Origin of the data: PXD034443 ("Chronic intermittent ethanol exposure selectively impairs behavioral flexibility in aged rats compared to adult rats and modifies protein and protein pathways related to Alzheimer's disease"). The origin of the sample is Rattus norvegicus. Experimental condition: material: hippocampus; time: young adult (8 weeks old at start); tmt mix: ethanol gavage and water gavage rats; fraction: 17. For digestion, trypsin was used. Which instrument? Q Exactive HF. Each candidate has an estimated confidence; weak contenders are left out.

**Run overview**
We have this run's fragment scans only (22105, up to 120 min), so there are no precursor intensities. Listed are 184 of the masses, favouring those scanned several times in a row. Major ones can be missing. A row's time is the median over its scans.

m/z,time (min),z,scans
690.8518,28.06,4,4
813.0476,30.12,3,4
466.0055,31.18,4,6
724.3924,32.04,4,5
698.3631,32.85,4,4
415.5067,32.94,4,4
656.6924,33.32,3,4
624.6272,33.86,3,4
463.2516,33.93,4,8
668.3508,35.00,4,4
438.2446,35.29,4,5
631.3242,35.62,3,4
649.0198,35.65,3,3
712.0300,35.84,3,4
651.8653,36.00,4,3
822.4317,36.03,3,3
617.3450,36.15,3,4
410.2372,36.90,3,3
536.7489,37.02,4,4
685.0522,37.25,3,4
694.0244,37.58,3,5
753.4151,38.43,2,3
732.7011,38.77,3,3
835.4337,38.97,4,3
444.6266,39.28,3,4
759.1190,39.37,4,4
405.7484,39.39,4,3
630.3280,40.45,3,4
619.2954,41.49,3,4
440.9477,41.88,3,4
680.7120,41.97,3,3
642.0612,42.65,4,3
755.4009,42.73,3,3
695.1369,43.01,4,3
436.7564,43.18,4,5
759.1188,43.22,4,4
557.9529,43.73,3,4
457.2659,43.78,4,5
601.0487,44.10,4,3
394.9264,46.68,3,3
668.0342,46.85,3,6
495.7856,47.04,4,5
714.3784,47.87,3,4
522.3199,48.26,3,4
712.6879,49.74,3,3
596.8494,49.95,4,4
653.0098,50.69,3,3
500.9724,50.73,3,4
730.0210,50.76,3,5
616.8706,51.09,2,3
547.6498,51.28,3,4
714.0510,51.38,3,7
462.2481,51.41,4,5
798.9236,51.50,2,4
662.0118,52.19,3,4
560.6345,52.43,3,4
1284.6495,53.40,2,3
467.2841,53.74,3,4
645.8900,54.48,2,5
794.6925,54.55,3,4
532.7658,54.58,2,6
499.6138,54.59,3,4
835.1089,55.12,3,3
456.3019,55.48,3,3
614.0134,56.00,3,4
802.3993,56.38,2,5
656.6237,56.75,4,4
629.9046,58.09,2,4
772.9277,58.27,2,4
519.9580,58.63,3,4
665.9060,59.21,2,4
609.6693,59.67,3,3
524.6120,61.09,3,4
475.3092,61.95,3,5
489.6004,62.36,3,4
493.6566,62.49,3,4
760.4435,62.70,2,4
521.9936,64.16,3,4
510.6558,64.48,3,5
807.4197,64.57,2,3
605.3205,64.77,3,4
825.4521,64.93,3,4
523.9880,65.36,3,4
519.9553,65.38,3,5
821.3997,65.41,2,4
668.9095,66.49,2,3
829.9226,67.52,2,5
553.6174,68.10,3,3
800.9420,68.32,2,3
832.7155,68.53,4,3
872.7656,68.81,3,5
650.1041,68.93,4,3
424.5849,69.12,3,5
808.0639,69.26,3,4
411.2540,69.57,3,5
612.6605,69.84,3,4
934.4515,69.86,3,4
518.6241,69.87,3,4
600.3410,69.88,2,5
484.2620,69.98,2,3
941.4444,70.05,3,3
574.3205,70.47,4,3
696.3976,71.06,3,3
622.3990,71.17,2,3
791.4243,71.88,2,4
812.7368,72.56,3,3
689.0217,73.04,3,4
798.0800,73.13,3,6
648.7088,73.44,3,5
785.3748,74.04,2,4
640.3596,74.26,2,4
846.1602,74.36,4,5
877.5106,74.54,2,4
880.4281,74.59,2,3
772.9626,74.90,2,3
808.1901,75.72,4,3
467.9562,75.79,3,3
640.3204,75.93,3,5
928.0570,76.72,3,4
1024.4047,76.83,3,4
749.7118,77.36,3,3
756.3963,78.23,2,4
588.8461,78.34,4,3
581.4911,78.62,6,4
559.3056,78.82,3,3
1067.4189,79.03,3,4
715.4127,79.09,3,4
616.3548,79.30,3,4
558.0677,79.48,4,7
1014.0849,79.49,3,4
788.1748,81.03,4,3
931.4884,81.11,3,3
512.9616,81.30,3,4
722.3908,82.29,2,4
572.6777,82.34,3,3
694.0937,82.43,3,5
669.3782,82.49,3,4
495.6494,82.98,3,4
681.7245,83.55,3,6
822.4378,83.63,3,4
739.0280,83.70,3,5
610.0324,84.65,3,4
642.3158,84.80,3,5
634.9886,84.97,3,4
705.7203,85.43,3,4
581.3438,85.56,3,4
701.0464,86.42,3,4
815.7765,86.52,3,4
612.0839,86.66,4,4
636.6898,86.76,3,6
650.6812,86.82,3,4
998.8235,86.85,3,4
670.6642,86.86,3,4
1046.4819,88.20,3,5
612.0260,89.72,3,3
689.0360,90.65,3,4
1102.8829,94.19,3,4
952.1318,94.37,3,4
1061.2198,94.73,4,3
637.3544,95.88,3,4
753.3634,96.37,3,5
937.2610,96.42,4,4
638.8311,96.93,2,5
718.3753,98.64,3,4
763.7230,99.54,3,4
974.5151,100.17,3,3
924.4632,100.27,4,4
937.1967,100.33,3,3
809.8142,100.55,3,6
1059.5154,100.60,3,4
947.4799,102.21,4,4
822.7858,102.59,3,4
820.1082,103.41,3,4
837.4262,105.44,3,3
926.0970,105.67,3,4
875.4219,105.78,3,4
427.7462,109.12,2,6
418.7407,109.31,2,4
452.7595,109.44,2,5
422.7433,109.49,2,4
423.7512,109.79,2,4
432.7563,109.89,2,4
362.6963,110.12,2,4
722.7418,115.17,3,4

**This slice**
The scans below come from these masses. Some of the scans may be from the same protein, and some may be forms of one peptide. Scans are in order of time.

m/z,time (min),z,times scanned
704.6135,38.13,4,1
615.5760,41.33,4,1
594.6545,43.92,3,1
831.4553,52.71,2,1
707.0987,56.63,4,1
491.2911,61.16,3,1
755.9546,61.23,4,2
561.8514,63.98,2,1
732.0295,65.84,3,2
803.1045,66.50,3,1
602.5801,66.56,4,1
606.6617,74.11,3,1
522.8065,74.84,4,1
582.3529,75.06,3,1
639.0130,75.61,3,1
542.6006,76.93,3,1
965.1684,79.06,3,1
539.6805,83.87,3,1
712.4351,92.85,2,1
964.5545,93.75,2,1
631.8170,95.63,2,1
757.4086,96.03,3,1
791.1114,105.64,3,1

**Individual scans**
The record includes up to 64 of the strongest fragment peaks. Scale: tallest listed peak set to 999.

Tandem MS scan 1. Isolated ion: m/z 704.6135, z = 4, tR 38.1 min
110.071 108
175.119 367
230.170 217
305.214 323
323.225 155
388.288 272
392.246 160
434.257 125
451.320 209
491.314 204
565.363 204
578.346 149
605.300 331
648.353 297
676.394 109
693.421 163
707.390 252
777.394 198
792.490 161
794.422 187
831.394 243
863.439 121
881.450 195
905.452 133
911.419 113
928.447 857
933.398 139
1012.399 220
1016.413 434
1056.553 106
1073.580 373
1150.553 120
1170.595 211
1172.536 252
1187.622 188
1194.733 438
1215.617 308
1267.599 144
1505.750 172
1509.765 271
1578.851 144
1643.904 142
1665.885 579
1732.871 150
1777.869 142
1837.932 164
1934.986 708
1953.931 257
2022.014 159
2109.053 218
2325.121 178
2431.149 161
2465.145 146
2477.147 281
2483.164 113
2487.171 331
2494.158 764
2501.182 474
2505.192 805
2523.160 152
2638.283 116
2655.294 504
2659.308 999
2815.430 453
Putative IDs: {"[TMTpro]-SVSESSPGDSPVK[TMTpro]PPEGSSGAAR with a sodium ion in place of a proton (+21.982 Da); the site is not settled": 0.90}
Source protein: Caskin-1 (Caskin1, Q8VHK2)
Annotation: 175.12 is y1, 605.30 is y7, 831.39 is y9, 928.45 is y10, 1643.90 is y14, 1837.93 is y16, 1934.99 is y17, 2022.01 is y18, 2109.05 is y19, 2325.12 is y21, 392.25 is b1, 491.31 is b2, 578.35 is b3, 707.39 is b4, 794.42 is b5, 881.45 is b6, 1172.54 is b9, 911.42 is y10-NH3, 863.44 is b6-H2O, 2815.43 is p, 305.21 is cleaved tag

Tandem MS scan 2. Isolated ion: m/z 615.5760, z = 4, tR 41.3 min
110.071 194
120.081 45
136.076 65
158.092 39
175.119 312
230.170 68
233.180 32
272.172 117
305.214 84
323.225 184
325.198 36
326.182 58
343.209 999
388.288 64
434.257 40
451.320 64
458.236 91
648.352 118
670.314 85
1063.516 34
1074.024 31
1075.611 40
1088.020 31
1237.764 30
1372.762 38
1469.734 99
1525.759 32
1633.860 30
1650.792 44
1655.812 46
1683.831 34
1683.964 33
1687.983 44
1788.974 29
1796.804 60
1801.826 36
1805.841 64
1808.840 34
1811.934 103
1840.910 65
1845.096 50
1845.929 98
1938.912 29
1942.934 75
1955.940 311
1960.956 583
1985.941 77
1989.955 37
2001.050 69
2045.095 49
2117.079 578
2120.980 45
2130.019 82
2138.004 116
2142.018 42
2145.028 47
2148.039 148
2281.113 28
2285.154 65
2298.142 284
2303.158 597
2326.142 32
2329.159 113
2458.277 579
Putative IDs: {"[TMTpro]-EVDEYK[TMTpro]NFRPDDPAR": 0.99}
Source protein: Dynamin-1 (Dnm1, P21575)
Annotation: 175.12 is y1, 343.21 is y3, 458.24 is y4, 670.31 is y6, 1811.93 is y12, 434.26 is b1, 648.35 is b3, 1372.76 is b6, 1633.86 is b8, 2117.08 is b12, 2285.15 is b14, 158.09 is y1-NH3, 325.20 is y3-H2O, 326.18 is y3-NH3, 120.08 is immonium F, 136.08 is immonium Y, 305.21 is cleaved tag

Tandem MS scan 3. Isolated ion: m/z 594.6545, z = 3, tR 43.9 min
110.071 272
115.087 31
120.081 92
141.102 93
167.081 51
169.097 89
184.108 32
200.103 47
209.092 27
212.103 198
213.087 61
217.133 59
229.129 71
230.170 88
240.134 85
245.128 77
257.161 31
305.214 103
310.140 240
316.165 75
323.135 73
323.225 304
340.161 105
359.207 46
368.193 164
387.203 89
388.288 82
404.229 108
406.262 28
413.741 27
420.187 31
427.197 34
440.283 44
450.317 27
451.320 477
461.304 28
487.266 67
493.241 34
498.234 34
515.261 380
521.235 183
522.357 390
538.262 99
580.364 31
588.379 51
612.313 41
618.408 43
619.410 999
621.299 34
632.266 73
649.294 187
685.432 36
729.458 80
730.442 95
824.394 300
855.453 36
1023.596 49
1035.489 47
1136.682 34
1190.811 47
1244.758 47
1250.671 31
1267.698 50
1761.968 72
Putative IDs: {"FPAAQPPDPNQPAK[TMTpro]": 0.99}
Source protein: Dematin actin binding protein (Dmtn, A0A8I6AT61)
Annotation: 451.32 is y1, 522.36 is y2, 619.41 is y3, 1267.70 is y9, 245.13 is b2, 316.17 is b3, 387.20 is b4, 515.26 is b5, 612.31 is b6, 824.39 is b8, 1035.49 is b10, 729.46 is y4-H2O, 730.44 is y4-NH3, 1250.67 is y9-NH3, 498.23 is b5-NH3, 217.13 is a2, 359.21 is a4, 487.27 is a5, 141.10 is PA-CO internal, 169.10 is PA internal, 184.11 is PN-CO internal, 200.10 is AQ internal, 212.10 is PN internal, 213.09 is PD internal, 240.13 is PAA internal, 310.14 is PPD internal, 340.16 is PNQ internal, 368.19 is PAAQ internal, 521.24 is PPDPN internal, 649.29 is PPDPNQ internal, 120.08 is immonium F, 305.21 is cleaved tag

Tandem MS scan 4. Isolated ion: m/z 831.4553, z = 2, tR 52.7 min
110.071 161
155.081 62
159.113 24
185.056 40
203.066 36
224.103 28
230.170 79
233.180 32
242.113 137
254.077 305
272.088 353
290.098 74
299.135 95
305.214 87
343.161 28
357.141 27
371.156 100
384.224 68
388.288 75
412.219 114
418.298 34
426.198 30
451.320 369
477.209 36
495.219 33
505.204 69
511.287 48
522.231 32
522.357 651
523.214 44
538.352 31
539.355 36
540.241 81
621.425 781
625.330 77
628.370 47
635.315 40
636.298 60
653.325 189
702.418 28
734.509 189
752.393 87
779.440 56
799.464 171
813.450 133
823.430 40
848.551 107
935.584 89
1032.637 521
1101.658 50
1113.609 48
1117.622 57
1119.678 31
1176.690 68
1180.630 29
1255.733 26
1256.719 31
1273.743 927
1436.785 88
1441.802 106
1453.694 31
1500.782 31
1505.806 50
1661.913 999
Putative IDs: {"DSSVPGSPSNIVAK[TMTpro]": 0.99}
Source protein: Dematin actin binding protein (Dmtn, A0A8I6AT61)
Annotation: 451.32 is y1, 522.36 is y2, 621.43 is y3, 734.51 is y4, 848.55 is y5, 935.58 is y6, 1032.64 is y7, 1119.68 is y8, 1176.69 is y9, 1273.74 is y10, 203.07 is b2, 290.10 is b3, 1101.66 is y8-H2O, 1255.73 is y10-H2O, 1256.72 is y10-NH3, 628.37 is y10-H2O++, 185.06 is b2-H2O, 272.09 is b3-H2O, 371.16 is b4-H2O, 155.08 is PG internal, 224.10 is PGS-H2O internal, 242.11 is PGS internal, 299.14 is PSN internal, 412.22 is PSNI internal, 426.20 is PGSPS internal, 511.29 is PSNIV internal, 540.24 is PGSPSN internal, 305.21 is cleaved tag

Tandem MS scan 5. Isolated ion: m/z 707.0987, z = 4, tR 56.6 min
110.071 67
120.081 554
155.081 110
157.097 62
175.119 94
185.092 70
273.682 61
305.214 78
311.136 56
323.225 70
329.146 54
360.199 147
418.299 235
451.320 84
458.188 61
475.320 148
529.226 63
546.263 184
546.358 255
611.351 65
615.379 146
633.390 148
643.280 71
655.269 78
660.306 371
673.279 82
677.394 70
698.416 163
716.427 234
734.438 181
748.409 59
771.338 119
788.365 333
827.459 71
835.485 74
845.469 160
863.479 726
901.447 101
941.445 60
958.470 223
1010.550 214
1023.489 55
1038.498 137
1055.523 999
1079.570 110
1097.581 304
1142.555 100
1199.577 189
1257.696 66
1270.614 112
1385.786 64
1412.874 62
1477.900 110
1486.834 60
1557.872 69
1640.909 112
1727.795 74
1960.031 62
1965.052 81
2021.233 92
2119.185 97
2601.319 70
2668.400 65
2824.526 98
Putative IDs: {"[TMTpro]-LQSTEFSPSGSEAGSPGLQNGEGQR at M+1": 0.99}
Source protein: Dematin actin binding protein (Dmtn, A0A8I6AT61)
Annotation: 175.12 is y1, 360.20 is y3, 546.26 is y5, 660.31 is y6, 788.37 is y7, 901.45 is y8, 958.47 is y9, 1055.52 is y10, 1142.56 is y11, 1199.58 is y12, 1270.61 is y13, 1727.80 is y18, 418.30 is b1, 546.36 is b2, 633.39 is b3, 734.44 is b4, 863.48 is b5, 1010.55 is b6, 1097.58 is b7, 643.28 is y6-NH3, 771.34 is y7-NH3, 941.45 is y9-NH3, 1038.50 is y10-NH3, 615.38 is b3-H2O, 716.43 is b4-H2O, 845.47 is b5-H2O, 1079.57 is b7-H2O, 835.49 is a5, 155.08 is PG internal, 157.10 is SP-CO internal, 185.09 is SP internal, 329.15 is SPSG internal, 458.19 is PSGSE internal, 529.23 is PSGSEA internal, 120.08 is immonium F, 305.21 is cleaved tag

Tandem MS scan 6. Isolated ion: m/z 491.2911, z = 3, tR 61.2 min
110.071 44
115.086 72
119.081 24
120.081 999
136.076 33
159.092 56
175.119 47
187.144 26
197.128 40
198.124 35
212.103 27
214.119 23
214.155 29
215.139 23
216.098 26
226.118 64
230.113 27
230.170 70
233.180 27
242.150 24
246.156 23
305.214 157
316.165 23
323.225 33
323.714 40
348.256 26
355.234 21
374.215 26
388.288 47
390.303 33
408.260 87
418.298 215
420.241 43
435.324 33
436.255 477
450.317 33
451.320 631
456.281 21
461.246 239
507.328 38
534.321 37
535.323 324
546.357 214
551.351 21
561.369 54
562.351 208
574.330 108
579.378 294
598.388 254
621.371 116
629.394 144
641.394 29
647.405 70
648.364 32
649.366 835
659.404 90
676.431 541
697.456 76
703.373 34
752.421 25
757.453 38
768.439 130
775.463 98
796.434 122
Putative IDs: {"[TMTpro]-MVNFPQK[TMTpro]": 0.99}
Source protein: Protein YIPF3 (Yipf3, Q6TUD4)
Annotation: 451.32 is y1, 579.38 is y2, 676.43 is y3, 436.26 is b1, 535.32 is b2, 649.37 is b3, 796.43 is b4, 561.37 is y2-H2O, 562.35 is y2-NH3, 659.40 is y3-NH3, 408.26 is a1, 507.33 is a2, 621.37 is a3, 768.44 is a4, 198.12 is PQ-CO internal, 214.12 is VN internal, 226.12 is PQ internal, 120.08 is immonium F, 305.21 is cleaved tag

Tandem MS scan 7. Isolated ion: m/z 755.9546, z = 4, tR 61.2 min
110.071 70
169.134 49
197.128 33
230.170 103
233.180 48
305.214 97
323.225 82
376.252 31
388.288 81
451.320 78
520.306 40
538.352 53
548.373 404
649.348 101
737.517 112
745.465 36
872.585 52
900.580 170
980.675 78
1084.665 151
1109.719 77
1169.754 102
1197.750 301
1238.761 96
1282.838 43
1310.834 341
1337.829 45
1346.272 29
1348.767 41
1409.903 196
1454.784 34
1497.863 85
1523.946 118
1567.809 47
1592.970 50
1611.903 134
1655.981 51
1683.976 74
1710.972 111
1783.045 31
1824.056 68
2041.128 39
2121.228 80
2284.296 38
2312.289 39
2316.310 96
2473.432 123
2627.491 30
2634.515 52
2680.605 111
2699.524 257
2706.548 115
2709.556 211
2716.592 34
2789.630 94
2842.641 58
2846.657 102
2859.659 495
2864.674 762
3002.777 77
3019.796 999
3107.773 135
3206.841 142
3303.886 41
Putative IDs: {"[TMTpro]-K[TMTpro]YPSIIVNC[Carbamidomethyl]VEEK[TMTpro]PK[TMTpro]": 0.99}
Source protein: 5'-3' exoribonuclease (Xrn2, A6K799)
Annotation: 451.32 is y1, 548.37 is y2, 980.68 is y3, 1109.72 is y4, 1238.76 is y5, 1337.83 is y6, 1497.86 is y7, 1611.90 is y8, 1710.97 is y9, 1824.06 is y10, 2121.23 is y13, 2284.30 is y14, 737.52 is b1, 900.58 is b2, 1084.67 is b4, 1197.75 is b5, 1310.83 is b6, 1409.90 is b7, 1523.95 is b8, 1683.98 is b9, 1783.05 is b10, 2041.13 is b12, 2473.43 is b13, 872.59 is a2, 1169.75 is a5, 1282.84 is a6, 1655.98 is a9, 305.21 is cleaved tag

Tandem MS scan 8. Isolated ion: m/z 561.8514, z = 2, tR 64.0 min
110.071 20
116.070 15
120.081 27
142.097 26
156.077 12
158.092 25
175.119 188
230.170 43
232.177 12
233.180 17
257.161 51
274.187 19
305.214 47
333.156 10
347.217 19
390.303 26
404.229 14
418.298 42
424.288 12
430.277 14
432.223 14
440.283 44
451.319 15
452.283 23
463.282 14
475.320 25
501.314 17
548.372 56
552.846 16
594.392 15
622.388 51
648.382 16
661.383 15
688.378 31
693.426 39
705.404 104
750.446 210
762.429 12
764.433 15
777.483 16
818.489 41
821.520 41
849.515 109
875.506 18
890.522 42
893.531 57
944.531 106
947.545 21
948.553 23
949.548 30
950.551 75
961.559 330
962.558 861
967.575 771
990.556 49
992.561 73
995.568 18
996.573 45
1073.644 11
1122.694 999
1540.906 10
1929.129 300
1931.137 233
Putative IDs: {"[TMTpro]-LGFAGVVR": 0.99}
Source protein: T-complex protein 1 subunit epsilon (Cct5, Q68FQ0)
Annotation: 175.12 is y1, 274.19 is y2, 430.28 is y4, 501.31 is y5, 648.38 is y6, 705.40 is y7, 418.30 is b1, 475.32 is b2, 622.39 is b3, 693.43 is b4, 750.45 is b5, 849.52 is b6, 158.09 is y1-NH3, 257.16 is y2-NH3, 688.38 is y7-NH3, 390.30 is a1, 594.39 is a3, 821.52 is a6, 552.85 is p-H2O++, 1122.69 is p, 120.08 is immonium F, 305.21 is cleaved tag

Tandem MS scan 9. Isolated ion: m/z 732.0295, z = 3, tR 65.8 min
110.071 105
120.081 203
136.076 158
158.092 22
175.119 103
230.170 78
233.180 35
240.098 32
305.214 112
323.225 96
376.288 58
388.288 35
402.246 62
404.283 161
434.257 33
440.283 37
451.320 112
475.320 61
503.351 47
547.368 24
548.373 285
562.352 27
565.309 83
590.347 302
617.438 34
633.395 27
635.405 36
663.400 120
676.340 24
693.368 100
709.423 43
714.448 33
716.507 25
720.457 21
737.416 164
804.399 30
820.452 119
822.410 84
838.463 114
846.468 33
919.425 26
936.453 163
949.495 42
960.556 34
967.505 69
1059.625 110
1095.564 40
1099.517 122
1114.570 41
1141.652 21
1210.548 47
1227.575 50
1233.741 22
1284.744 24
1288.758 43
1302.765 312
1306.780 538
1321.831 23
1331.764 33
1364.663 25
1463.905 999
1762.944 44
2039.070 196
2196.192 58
Putative IDs: {"[TMTpro]-VADFTEQYNEQYGAVR": 0.99}
Source protein: RNA-binding protein 4B (Rbm4b, Q64LC9)
Annotation: 175.12 is y1, 402.25 is y4, 565.31 is y5, 693.37 is y6, 822.41 is y7, 936.45 is y8, 1099.52 is y9, 1227.58 is y10, 404.28 is b1, 475.32 is b2, 590.35 is b3, 737.42 is b4, 838.46 is b5, 967.51 is b6, 1095.56 is b7, 158.09 is y1-NH3, 676.34 is y6-NH3, 804.40 is y7-H2O, 919.43 is y8-NH3, 1210.55 is y10-NH3, 820.45 is b5-H2O, 949.50 is b6-H2O, 376.29 is a1, 562.35 is a3, 709.42 is a4, 120.08 is immonium F, 136.08 is immonium Y, 305.21 is cleaved tag

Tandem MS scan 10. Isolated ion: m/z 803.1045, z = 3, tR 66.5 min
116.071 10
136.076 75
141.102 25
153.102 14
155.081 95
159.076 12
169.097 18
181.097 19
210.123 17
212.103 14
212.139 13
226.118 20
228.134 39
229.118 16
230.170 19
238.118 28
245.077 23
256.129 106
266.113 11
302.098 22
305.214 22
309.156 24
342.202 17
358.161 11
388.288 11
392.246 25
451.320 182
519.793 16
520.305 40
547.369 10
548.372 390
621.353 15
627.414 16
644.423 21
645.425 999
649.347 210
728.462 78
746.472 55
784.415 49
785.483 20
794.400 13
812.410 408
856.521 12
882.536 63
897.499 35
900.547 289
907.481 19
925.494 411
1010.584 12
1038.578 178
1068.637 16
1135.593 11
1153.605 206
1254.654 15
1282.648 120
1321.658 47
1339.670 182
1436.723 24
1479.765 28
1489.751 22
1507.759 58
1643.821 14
Putative IDs: {"[TMTpro]-SQEYLLDEGPAPGTPPK[TMTpro]": 0.99}
Source protein: Caskin-1 (Caskin1, Q8VHK2)
Annotation: 451.32 is y1, 548.37 is y2, 645.43 is y3, 746.47 is y4, 900.55 is y6, 1068.64 is y8, 392.25 is b1, 520.31 is b2, 649.35 is b3, 812.41 is b4, 925.49 is b5, 1038.58 is b6, 1153.61 is b7, 1282.65 is b8, 1339.67 is b9, 1436.72 is b10, 1507.76 is b11, 627.41 is y3-H2O, 728.46 is y4-H2O, 785.48 is y5-H2O, 882.54 is y6-H2O, 794.40 is b4-H2O, 907.48 is b5-H2O, 1135.59 is b7-H2O, 1321.66 is b9-H2O, 1489.75 is b11-H2O, 1643.82 is b13-H2O, 621.35 is a3, 784.42 is a4, 897.50 is a5, 1010.58 is a6, 1254.65 is a8, 1479.77 is a11, 141.10 is PA-CO internal, 155.08 is GP internal, 159.08 is GT internal, 169.10 is PA internal, 226.12 is GPA internal, 229.12 is LD internal, 238.12 is PGT-H2O internal, 245.08 is DE internal, 256.13 is PGT internal, 302.10 is DEG internal, 342.20 is LLD internal, 358.16 is LDE internal, 136.08 is immonium Y, 305.21 is cleaved tag

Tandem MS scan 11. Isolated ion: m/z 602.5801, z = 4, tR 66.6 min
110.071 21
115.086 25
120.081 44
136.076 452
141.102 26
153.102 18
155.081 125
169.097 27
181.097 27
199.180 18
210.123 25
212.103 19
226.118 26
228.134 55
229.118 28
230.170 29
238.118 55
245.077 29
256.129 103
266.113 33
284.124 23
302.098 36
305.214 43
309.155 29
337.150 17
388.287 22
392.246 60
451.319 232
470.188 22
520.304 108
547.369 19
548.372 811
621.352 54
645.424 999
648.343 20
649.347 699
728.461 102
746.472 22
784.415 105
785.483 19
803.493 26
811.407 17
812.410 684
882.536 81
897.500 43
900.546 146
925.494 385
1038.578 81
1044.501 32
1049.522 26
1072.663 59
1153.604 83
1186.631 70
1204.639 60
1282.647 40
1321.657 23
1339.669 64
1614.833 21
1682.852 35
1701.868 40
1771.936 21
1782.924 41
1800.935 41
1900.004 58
Same neutral mass as scan 10, at another charge and at about the same time. The peaks in common include scan 10's b7, b8, b9, y1, y2, y3, y4 and y6.
Putative IDs: {"[TMTpro]-SQEYLLDEGPAPGTPPK[TMTpro]": 0.99}
Source protein: Caskin-1 (Caskin1, Q8VHK2)
Annotation: 451.32 is y1, 548.37 is y2, 645.42 is y3, 746.47 is y4, 803.49 is y5, 900.55 is y6, 392.25 is b1, 520.30 is b2, 649.35 is b3, 812.41 is b4, 925.49 is b5, 1038.58 is b6, 1153.60 is b7, 1282.65 is b8, 1339.67 is b9, 728.46 is y4-H2O, 785.48 is y5-H2O, 882.54 is y6-H2O, 1321.66 is b9-H2O, 621.35 is a3, 784.42 is a4, 897.50 is a5, 141.10 is PA-CO internal, 155.08 is GP internal, 169.10 is PA internal, 226.12 is GPA internal, 229.12 is LD internal, 238.12 is PGT-H2O internal, 245.08 is DE internal, 256.13 is PGT internal, 266.11 is EGP-H2O internal, 284.12 is EGP internal, 302.10 is DEG internal, 136.08 is immonium Y, 305.21 is cleaved tag

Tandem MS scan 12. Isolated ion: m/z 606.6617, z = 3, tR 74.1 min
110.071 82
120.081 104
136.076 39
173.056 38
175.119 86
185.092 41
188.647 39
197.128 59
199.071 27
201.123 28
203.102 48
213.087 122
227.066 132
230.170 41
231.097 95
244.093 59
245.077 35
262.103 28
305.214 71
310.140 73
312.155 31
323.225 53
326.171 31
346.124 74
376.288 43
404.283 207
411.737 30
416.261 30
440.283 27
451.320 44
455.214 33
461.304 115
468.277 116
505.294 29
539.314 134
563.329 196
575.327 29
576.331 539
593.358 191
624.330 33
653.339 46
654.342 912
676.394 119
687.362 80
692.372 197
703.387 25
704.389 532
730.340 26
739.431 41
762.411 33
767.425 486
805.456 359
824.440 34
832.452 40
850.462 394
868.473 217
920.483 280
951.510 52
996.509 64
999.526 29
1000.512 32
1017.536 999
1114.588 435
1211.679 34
Putative IDs: {"[TMTpro]-VGDQPPDIEFQIR": 0.99}
Source protein: Dynamin-1 (Dnm1, P21575)
Annotation: 175.12 is y1, 416.26 is y3, 563.33 is y4, 692.37 is y5, 805.46 is y6, 920.48 is y7, 1017.54 is y8, 1114.59 is y9, 404.28 is b1, 461.30 is b2, 576.33 is b3, 704.39 is b4, 999.53 is y8-H2O, 1000.51 is y8-NH3, 687.36 is b4-NH3, 376.29 is a1, 676.39 is a4, 173.06 is GD internal, 185.09 is PD-CO internal, 213.09 is PD internal, 244.09 is DQ internal, 310.14 is PPD internal, 326.17 is PDI internal, 455.21 is PDIE internal, 730.34 is PDIEFQ internal, 120.08 is immonium F, 305.21 is cleaved tag

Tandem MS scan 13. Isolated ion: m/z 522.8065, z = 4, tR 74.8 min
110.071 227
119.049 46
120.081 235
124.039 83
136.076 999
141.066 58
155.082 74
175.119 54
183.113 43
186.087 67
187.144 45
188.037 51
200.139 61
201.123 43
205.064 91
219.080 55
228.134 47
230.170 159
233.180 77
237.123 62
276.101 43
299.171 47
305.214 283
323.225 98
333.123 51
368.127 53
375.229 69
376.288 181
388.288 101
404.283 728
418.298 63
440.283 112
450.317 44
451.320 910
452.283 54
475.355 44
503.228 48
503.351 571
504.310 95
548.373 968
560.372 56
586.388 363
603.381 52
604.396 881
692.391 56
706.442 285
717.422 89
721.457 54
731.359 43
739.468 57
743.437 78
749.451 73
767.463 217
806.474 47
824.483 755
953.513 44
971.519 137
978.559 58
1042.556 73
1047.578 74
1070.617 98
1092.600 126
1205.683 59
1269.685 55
Putative IDs: {"[TMTpro]-VVTYGM[Oxidation]ANLLTGPK[TMTpro]": 0.99}
Source protein: Synaptic vesicle membrane protein VAT-1 homolog (Vat1, Q3MIE4)
Annotation: 451.32 is y1, 548.37 is y2, 706.44 is y4, 404.28 is b1, 503.35 is b2, 604.40 is b3, 767.46 is b4, 824.48 is b5, 971.52 is b6, 1042.56 is b7, 1269.69 is b9, 586.39 is b3-H2O, 749.45 is b4-H2O, 806.47 is b5-H2O, 953.51 is b6-H2O, 978.56 is b7-CH4SO, 1092.60 is b8-CH4SO, 1205.68 is b9-CH4SO, 376.29 is a1, 475.36 is a2, 739.47 is a4, 155.08 is GP internal, 183.11 is VT-H2O internal, 186.09 is AN internal, 200.14 is NL-CO internal, 201.12 is VT internal, 205.06 is GM[Oxidation] internal, 219.08 is M[Oxidation]A internal, 228.13 is NL internal, 276.10 is GM[Oxidation]A internal, 299.17 is ANL internal, 333.12 is M[Oxidation]AN internal, 368.13 is YGM[Oxidation] internal, 136.08 is immonium Y, 305.21 is cleaved tag

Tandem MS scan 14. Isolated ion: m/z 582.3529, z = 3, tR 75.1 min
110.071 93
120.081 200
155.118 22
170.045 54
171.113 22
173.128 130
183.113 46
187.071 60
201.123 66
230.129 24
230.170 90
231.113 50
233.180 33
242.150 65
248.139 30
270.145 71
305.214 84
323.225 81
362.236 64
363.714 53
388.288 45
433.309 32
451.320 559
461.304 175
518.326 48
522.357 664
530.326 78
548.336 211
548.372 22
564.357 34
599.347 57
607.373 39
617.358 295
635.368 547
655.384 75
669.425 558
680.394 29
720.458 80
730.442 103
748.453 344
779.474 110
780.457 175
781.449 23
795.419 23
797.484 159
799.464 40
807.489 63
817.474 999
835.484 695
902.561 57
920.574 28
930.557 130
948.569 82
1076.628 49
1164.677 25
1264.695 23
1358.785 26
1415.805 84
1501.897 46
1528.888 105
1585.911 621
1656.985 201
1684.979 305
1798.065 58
Putative IDs: {"[TMTpro]-GVSSLSIQFAK[TMTpro]": 0.99}
Source protein: Capping protein regulator and myosin 1 linker 1 (Carmil1, A0A8I6A2B1)
Annotation: 451.32 is y1, 522.36 is y2, 669.43 is y3, 797.48 is y4, 362.24 is b1, 461.30 is b2, 548.34 is b3, 635.37 is b4, 748.45 is b5, 835.48 is b6, 948.57 is b7, 1076.63 is b8, 779.47 is y4-H2O, 780.46 is y4-NH3, 530.33 is b3-H2O, 617.36 is b4-H2O, 730.44 is b5-H2O, 817.47 is b6-H2O, 930.56 is b7-H2O, 433.31 is a2, 607.37 is a4, 720.46 is a5, 807.49 is a6, 920.57 is a7, 173.13 is SL-CO internal, 183.11 is SL-H2O internal, 201.12 is SL internal, 242.15 is IQ internal, 120.08 is immonium F, 305.21 is cleaved tag

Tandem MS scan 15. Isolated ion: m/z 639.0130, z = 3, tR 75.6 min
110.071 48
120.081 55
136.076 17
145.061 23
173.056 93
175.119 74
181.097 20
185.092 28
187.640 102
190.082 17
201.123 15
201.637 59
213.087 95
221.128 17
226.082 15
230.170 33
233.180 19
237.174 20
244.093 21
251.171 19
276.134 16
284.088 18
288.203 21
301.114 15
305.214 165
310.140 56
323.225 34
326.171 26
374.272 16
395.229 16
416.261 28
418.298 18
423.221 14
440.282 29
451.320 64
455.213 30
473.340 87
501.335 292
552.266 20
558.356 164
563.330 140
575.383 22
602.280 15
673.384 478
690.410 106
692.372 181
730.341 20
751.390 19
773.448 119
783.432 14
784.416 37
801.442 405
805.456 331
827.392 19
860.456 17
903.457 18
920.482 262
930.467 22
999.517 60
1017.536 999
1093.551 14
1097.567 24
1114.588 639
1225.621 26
Compared with scan 12, this peptide measures about 97.05 Da heavier. The peaks in common include scan 12's y1, y3, y4, y5, y6, y7, y8 and y9. Shifted by that mass: that scan's b1 to 501.34 (b2 here), b2 to 558.36 (b3 here), b3 to 673.38 (b4 here), b4 to 801.44 (b5 here).
Putative IDs: {"[TMTpro]-PVGDQPPDIEFQIR": 0.99}
Source protein: Dynamin-1 (Dnm1, P21575)
Annotation: 175.12 is y1, 288.20 is y2, 416.26 is y3, 563.33 is y4, 692.37 is y5, 805.46 is y6, 920.48 is y7, 1017.54 is y8, 1114.59 is y9, 501.34 is b2, 558.36 is b3, 673.38 is b4, 801.44 is b5, 903.46 is y7-NH3, 999.52 is y8-H2O, 1097.57 is y9-NH3, 1225.62 is y10-NH3, 783.43 is b5-H2O, 784.42 is b5-NH3, 1093.55 is b8-NH3, 374.27 is a1, 473.34 is a2, 773.45 is a5, 145.06 is GD-CO internal, 173.06 is GD internal, 185.09 is PD-CO internal, 213.09 is PD internal, 244.09 is DQ internal, 276.13 is FQ internal, 301.11 is GDQ internal, 310.14 is PPD internal, 326.17 is PDI internal, 423.22 is PPDI internal, 455.21 is PDIE internal, 552.27 is PPDIE internal, 602.28 is PDIEF internal, 730.34 is PDIEFQ internal, 120.08 is immonium F, 305.21 is cleaved tag

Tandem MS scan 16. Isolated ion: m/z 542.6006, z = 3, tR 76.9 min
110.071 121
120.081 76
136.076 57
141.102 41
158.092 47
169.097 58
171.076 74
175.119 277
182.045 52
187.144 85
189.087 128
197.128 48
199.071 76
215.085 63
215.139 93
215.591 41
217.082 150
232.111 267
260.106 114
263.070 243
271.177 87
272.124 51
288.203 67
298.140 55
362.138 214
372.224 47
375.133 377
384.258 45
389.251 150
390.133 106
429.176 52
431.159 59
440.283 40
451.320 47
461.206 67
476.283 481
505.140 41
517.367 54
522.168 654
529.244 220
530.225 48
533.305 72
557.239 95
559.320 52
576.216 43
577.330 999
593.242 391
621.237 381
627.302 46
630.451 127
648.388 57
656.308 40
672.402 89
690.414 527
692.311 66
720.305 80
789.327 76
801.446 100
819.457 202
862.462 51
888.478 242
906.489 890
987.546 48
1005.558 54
Putative IDs: {"C[Carbamidomethyl]VDM[Oxidation]VVSELTSTIR": 0.99}
Source protein: Dynamin-1 (Dnm1, P21575)
Annotation: 175.12 is y1, 288.20 is y2, 389.25 is y3, 476.28 is y4, 577.33 is y5, 690.41 is y6, 819.46 is y7, 906.49 is y8, 1005.56 is y9, 260.11 is b2, 375.13 is b3, 522.17 is b4, 621.24 is b5, 720.31 is b6, 158.09 is y1-NH3, 271.18 is y2-NH3, 372.22 is y3-NH3, 559.32 is y5-H2O, 672.40 is y6-H2O, 801.45 is y7-H2O, 888.48 is y8-H2O, 987.55 is y9-H2O, 557.24 is b5-CH4SO, 656.31 is b6-CH4SO, 789.33 is b7-H2O, 232.11 is a2, 593.24 is a5, 692.31 is a6, 171.08 is TS-H2O internal, 187.14 is LT-CO internal, 189.09 is TS internal, 197.13 is LT-H2O internal, 199.07 is SE-H2O internal, 215.14 is LT internal, 217.08 is SE internal, 263.07 is DM[Oxidation] internal, 362.14 is VDM[Oxidation] internal, 461.21 is VDM[Oxidation]V internal

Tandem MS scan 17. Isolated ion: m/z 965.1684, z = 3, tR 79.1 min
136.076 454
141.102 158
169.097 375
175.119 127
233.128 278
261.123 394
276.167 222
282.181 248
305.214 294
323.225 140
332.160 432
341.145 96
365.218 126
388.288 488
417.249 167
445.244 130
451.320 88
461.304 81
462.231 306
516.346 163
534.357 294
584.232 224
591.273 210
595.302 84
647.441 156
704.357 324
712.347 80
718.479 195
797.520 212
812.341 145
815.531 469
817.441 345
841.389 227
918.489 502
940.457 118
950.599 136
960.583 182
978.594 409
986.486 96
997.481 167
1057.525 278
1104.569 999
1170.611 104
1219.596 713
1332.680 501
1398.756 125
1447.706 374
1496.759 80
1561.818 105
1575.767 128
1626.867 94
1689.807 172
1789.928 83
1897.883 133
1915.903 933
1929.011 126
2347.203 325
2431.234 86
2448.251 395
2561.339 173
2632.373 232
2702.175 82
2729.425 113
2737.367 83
Putative IDs: {"YPALTK[TMTpro]PENQDIDWTLLEGETR": 0.99}
Source protein: Plastin-3 (Pls3, Q63598)
Annotation: 175.12 is y1, 276.17 is y2, 462.23 is y4, 591.27 is y5, 704.36 is y6, 817.44 is y7, 918.49 is y8, 1104.57 is y9, 1219.60 is y10, 1332.68 is y11, 1447.71 is y12, 1575.77 is y13, 1689.81 is y14, 1915.90 is y16, 261.12 is b2, 332.16 is b3, 445.24 is b4, 978.59 is b6, 1561.82 is b11, 1789.93 is b13, 1897.88 is y16-H2O, 2431.23 is y18-H2O, 960.58 is b6-H2O, 233.13 is a2, 417.25 is a4, 950.60 is a6, 141.10 is PA-CO internal, 169.10 is PA internal, 282.18 is PAL internal, 341.15 is PEN internal, 516.35 is TK[TMTpro]-H2O internal, 534.36 is TK[TMTpro] internal, 584.23 is PENQD internal, 647.44 is LTK[TMTpro] internal, 718.48 is ALTK[TMTpro] internal, 815.53 is PALTK[TMTpro] internal, 136.08 is immonium Y, 305.21 is cleaved tag

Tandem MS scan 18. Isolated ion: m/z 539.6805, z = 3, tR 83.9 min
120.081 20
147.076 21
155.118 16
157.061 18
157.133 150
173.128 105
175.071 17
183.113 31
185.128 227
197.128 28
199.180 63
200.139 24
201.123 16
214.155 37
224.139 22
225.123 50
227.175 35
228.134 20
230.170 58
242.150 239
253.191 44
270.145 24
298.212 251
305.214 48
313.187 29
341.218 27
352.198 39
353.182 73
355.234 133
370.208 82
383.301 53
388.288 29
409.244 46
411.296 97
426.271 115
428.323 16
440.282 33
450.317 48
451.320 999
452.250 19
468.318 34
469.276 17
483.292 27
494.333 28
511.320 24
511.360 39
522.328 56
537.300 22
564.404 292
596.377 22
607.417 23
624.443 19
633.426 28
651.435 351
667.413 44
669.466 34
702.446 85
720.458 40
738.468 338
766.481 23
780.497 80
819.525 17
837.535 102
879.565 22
Putative IDs: {"LALIQLQVSSIK[TMTpro]": 0.99}
Source protein: Omega-amidase NIT2 (Nit2, Q497B0)
Annotation: 451.32 is y1, 564.40 is y2, 651.44 is y3, 738.47 is y4, 837.54 is y5, 185.13 is b2, 298.21 is b3, 411.30 is b4, 780.50 is b7, 879.57 is b8, 633.43 is y3-H2O, 720.46 is y4-H2O, 819.53 is y5-H2O, 522.33 is b5-NH3, 157.13 is a2, 383.30 is a4, 147.08 is SS-CO internal, 157.06 is SS-H2O internal, 173.13 is SI-CO internal, 175.07 is SS internal, 183.11 is SI-H2O internal, 199.18 is LI-CO internal, 200.14 is QV-CO internal, 201.12 is SI internal, 214.16 is IQ-CO internal, 227.18 is LI internal, 228.13 is QV internal, 242.15 is IQ internal, 341.22 is LQV internal, 355.23 is LIQ internal, 370.21 is QLQ internal, 426.27 is ALIQ internal, 468.32 is LIQL internal, 469.28 is QLQV internal, 483.29 is IQLQ internal, 305.21 is cleaved tag

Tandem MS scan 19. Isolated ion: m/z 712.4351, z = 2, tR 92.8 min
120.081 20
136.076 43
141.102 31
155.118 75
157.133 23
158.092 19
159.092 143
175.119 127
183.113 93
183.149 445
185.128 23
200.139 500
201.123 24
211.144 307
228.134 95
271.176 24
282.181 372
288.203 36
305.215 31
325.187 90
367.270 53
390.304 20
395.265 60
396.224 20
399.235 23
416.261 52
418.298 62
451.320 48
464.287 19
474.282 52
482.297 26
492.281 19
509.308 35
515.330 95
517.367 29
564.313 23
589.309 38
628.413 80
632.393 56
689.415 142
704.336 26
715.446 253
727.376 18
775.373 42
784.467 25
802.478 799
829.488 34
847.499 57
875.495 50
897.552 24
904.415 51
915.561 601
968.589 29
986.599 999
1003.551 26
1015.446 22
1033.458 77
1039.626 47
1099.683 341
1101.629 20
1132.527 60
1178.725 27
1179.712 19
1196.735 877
Putative IDs: {"NLPLALSSLVQLR": 0.99}
Source protein: Alpha-1,3/1,6-mannosyltransferase ALG2 (Alg2, A6KJG8)
Annotation: 175.12 is y1, 288.20 is y2, 416.26 is y3, 515.33 is y4, 628.41 is y5, 715.45 is y6, 802.48 is y7, 915.56 is y8, 986.60 is y9, 1099.68 is y10, 1196.74 is y11, 228.13 is b2, 325.19 is b3, 509.31 is b5, 158.09 is y1-NH3, 271.18 is y2-NH3, 399.24 is y3-NH3, 784.47 is y7-H2O, 897.55 is y8-H2O, 968.59 is y9-H2O, 1178.73 is y11-H2O, 1179.71 is y11-NH3, 492.28 is b5-NH3, 200.14 is a2, 157.13 is LA-CO internal, 183.11 is LS-H2O internal, 183.15 is LP-CO internal, 185.13 is LA internal, 201.12 is LS internal, 211.14 is LP internal, 282.18 is PLA internal, 395.27 is LPLA internal, 482.30 is PLALS internal

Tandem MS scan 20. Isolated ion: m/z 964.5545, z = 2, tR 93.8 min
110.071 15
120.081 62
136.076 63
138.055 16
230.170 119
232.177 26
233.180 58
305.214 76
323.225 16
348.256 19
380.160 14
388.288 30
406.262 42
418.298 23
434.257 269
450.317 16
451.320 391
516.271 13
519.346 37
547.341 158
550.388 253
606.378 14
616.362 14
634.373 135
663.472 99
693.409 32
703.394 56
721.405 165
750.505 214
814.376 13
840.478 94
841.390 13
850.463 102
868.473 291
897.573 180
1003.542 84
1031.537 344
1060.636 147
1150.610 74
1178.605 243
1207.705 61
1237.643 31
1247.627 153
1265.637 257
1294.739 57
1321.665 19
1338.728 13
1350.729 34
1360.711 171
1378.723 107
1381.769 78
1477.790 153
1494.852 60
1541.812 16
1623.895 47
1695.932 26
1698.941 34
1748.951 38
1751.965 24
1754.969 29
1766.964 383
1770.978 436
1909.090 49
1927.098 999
Putative IDs: {"[TMTpro]-ELSSFYFSIVK[TMTpro]": 0.99}
Source protein: Isoleucine--tRNA ligase, mitochondrial (Iars2, A0A0G2K261)
Annotation: 451.32 is y1, 550.39 is y2, 663.47 is y3, 750.51 is y4, 897.57 is y5, 1060.64 is y6, 1207.71 is y7, 1294.74 is y8, 1381.77 is y9, 1494.85 is y10, 434.26 is b1, 547.34 is b2, 634.37 is b3, 721.41 is b4, 868.47 is b5, 1031.54 is b6, 1178.61 is b7, 1265.64 is b8, 1378.72 is b9, 1477.79 is b10, 616.36 is b3-H2O, 703.39 is b4-H2O, 850.46 is b5-H2O, 1247.63 is b8-H2O, 1360.71 is b9-H2O, 406.26 is a1, 519.35 is a2, 606.38 is a3, 693.41 is a4, 840.48 is a5, 1003.54 is a6, 1150.61 is a7, 1237.64 is a8, 1350.73 is a9, 120.08 is immonium F, 136.08 is immonium Y, 305.21 is cleaved tag

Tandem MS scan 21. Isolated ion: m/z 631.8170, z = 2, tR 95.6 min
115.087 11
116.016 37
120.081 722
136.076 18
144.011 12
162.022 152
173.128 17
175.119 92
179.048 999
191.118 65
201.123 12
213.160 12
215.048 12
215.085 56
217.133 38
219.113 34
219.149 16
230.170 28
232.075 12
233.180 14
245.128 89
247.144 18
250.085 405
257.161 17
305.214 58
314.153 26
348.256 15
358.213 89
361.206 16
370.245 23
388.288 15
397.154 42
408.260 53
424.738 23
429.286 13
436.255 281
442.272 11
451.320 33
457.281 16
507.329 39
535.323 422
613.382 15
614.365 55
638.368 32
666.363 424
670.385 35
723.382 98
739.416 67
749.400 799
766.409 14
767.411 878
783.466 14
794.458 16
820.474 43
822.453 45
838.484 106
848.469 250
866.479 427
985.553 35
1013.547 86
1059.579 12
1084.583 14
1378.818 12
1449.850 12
Putative IDs: {"[TMTpro]-MVMTVFAC[Carbamidomethyl]": 0.99}
Source protein: Plastin-3 (Pls3, Q63598)
Annotation: 179.05 is y1, 250.09 is y2, 397.15 is y3, 436.26 is b1, 535.32 is b2, 666.36 is b3, 767.41 is b4, 866.48 is b5, 1013.55 is b6, 1084.58 is b7, 232.08 is y2-H2O, 749.40 is b4-H2O, 848.47 is b5-H2O, 408.26 is a1, 507.33 is a2, 638.37 is a3, 739.42 is a4, 838.48 is a5, 985.55 is a6, 173.13 is TV-CO internal, 191.12 is FA-CO internal, 201.12 is TV internal, 219.11 is FA internal, 219.15 is VF-CO internal, 247.14 is VF internal, 120.08 is immonium F, 305.21 is cleaved tag

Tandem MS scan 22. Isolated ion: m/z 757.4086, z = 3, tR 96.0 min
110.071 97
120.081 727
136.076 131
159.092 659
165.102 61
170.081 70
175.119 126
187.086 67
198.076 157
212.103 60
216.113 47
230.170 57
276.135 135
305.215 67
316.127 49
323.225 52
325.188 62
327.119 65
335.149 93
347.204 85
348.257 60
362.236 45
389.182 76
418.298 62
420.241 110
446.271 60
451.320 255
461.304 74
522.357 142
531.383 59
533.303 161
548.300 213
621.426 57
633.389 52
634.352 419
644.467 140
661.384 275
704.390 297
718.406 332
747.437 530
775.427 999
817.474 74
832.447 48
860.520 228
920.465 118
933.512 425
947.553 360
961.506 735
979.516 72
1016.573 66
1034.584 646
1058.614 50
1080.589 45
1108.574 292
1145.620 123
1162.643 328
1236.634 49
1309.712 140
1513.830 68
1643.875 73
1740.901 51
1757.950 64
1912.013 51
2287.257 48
Putative IDs: {"[TMTpro]-DQLGGWFQSSLLTSVATR": 0.99}
Source protein: Isoleucine--tRNA ligase, mitochondrial (Iars2, A0A0G2K261)
Annotation: 175.12 is y1, 347.20 is y3, 446.27 is y4, 533.30 is y5, 634.35 is y6, 747.44 is y7, 860.52 is y8, 947.55 is y9, 1034.58 is y10, 1162.64 is y11, 1309.71 is y12, 420.24 is b1, 548.30 is b2, 661.38 is b3, 718.41 is b4, 775.43 is b5, 961.51 is b6, 1108.57 is b7, 1236.63 is b8, 165.10 is y3-H2O++, 1016.57 is y10-H2O, 1145.62 is y11-NH3, 633.39 is a3, 933.51 is a6, 276.14 is FQ internal, 120.08 is immonium F, 159.09 is immonium W, 305.22 is cleaved tag

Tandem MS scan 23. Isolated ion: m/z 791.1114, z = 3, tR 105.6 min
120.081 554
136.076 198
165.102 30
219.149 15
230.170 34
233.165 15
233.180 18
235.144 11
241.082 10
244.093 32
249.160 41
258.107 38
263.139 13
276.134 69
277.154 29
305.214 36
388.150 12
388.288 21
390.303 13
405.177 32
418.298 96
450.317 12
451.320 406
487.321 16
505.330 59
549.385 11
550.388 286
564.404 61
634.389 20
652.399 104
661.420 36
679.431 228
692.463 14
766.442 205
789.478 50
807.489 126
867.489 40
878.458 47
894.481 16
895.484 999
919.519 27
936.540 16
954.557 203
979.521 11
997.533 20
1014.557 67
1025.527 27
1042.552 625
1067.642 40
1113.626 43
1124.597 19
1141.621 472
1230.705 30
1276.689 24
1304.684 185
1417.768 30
Putative IDs: {"[TMTpro]-ISFNEFVYIFQEVK[TMTpro]": 0.99}
Source protein: Plastin-3 (Pls3, Q63598)
Annotation: 451.32 is y1, 550.39 is y2, 679.43 is y3, 807.49 is y4, 954.56 is y5, 1067.64 is y6, 1230.71 is y7, 418.30 is b1, 505.33 is b2, 652.40 is b3, 766.44 is b4, 895.48 is b5, 1042.55 is b6, 1141.62 is b7, 1304.68 is b8, 1417.77 is b9, 661.42 is y3-H2O, 789.48 is y4-H2O, 936.54 is y5-H2O, 487.32 is b2-H2O, 634.39 is b3-H2O, 878.46 is b5-NH3, 1025.53 is b6-NH3, 1124.60 is b7-NH3, 390.30 is a1, 867.49 is a5, 1014.56 is a6, 1113.63 is a7, 1276.69 is a8, 235.14 is VY-CO internal, 244.09 is NE internal, 249.16 is YI-CO internal, 258.11 is QE internal, 263.14 is VY internal, 276.13 is FQ internal, 277.15 is YI internal, 405.18 is FQE internal, 120.08 is immonium F, 136.08 is immonium Y, 305.21 is cleaved tag

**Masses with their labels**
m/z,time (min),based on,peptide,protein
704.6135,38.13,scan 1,[TMTpro]-SVSESSPGDSPVK[TMTpro]PPEGSSGAAR with a sodium ion in place of a proton (+21.982 Da); the site is not settled,Caskin1
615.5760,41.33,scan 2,[TMTpro]-EVDEYK[TMTpro]NFRPDDPAR,Dnm1
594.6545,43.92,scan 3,FPAAQPPDPNQPAK[TMTpro],Dmtn
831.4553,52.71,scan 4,DSSVPGSPSNIVAK[TMTpro],Dmtn
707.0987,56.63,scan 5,[TMTpro]-LQSTEFSPSGSEAGSPGLQNGEGQR at M+1,Dmtn
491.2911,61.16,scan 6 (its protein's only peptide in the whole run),[TMTpro]-MVNFPQK[TMTpro],Yipf3 (rests on one peptide)
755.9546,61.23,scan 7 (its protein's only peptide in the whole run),[TMTpro]-K[TMTpro]YPSIIVNC[Carbamidomethyl]VEEK[TMTpro]PK[TMTpro],Xrn2 (rests on one peptide)
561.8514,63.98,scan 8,[TMTpro]-LGFAGVVR,Cct5
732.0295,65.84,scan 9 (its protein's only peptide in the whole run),[TMTpro]-VADFTEQYNEQYGAVR,Rbm4b (rests on one peptide)
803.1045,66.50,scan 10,[TMTpro]-SQEYLLDEGPAPGTPPK[TMTpro],Caskin1
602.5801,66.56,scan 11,[TMTpro]-SQEYLLDEGPAPGTPPK[TMTpro],Caskin1
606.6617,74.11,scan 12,[TMTpro]-VGDQPPDIEFQIR,Dnm1
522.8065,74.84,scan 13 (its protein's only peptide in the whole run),[TMTpro]-VVTYGM[Oxidation]ANLLTGPK[TMTpro],Vat1 (rests on one peptide)
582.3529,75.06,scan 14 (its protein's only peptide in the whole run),[TMTpro]-GVSSLSIQFAK[TMTpro],Carmil1 (rests on one peptide)
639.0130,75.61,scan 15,[TMTpro]-PVGDQPPDIEFQIR,Dnm1
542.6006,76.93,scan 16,C[Carbamidomethyl]VDM[Oxidation]VVSELTSTIR,Dnm1
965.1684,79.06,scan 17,YPALTK[TMTpro]PENQDIDWTLLEGETR,Pls3
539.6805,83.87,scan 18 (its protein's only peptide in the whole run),LALIQLQVSSIK[TMTpro],Nit2 (rests on one peptide)
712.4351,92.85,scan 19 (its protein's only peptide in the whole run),NLPLALSSLVQLR,Alg2 (rests on one peptide)
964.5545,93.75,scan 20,[TMTpro]-ELSSFYFSIVK[TMTpro],Iars2
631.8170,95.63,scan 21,[TMTpro]-MVMTVFAC[Carbamidomethyl],Pls3
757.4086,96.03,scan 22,[TMTpro]-DQLGGWFQSSLLTSVATR,Iars2
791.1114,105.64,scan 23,[TMTpro]-ISFNEFVYIFQEVK[TMTpro],Pls3

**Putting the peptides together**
- Scans 1, 10 and 11: 2 peptides of Caskin-1 (Caskin1, Q8VHK2). These scans cover residues 423-445 and 727-743 of its 1430 residues.
- Scans 2, 12, 15 and 16: 4 peptides of Dynamin-1 (Dnm1, P21575). These scans cover residues 144-157, 310-324 and 427-440 of its 864 residues.
- Scans 3, 4 and 5: 3 peptides of Dematin actin binding protein (Dmtn, A0A8I6AT61). These scans cover residues 20-33, 173-186 and 301-325 of its 405 residues.
- Scans 17, 21 and 23: 3 peptides of Plastin-3 (Pls3, Q63598). These scans cover residues 72-85, 377-398 and 614-621 of its 630 residues.
- Scans 20 and 22: 2 peptides of Isoleucine--tRNA ligase, mitochondrial (Iars2, A0A0G2K261). These scans cover residues 626-643 and 793-803 of its 986 residues.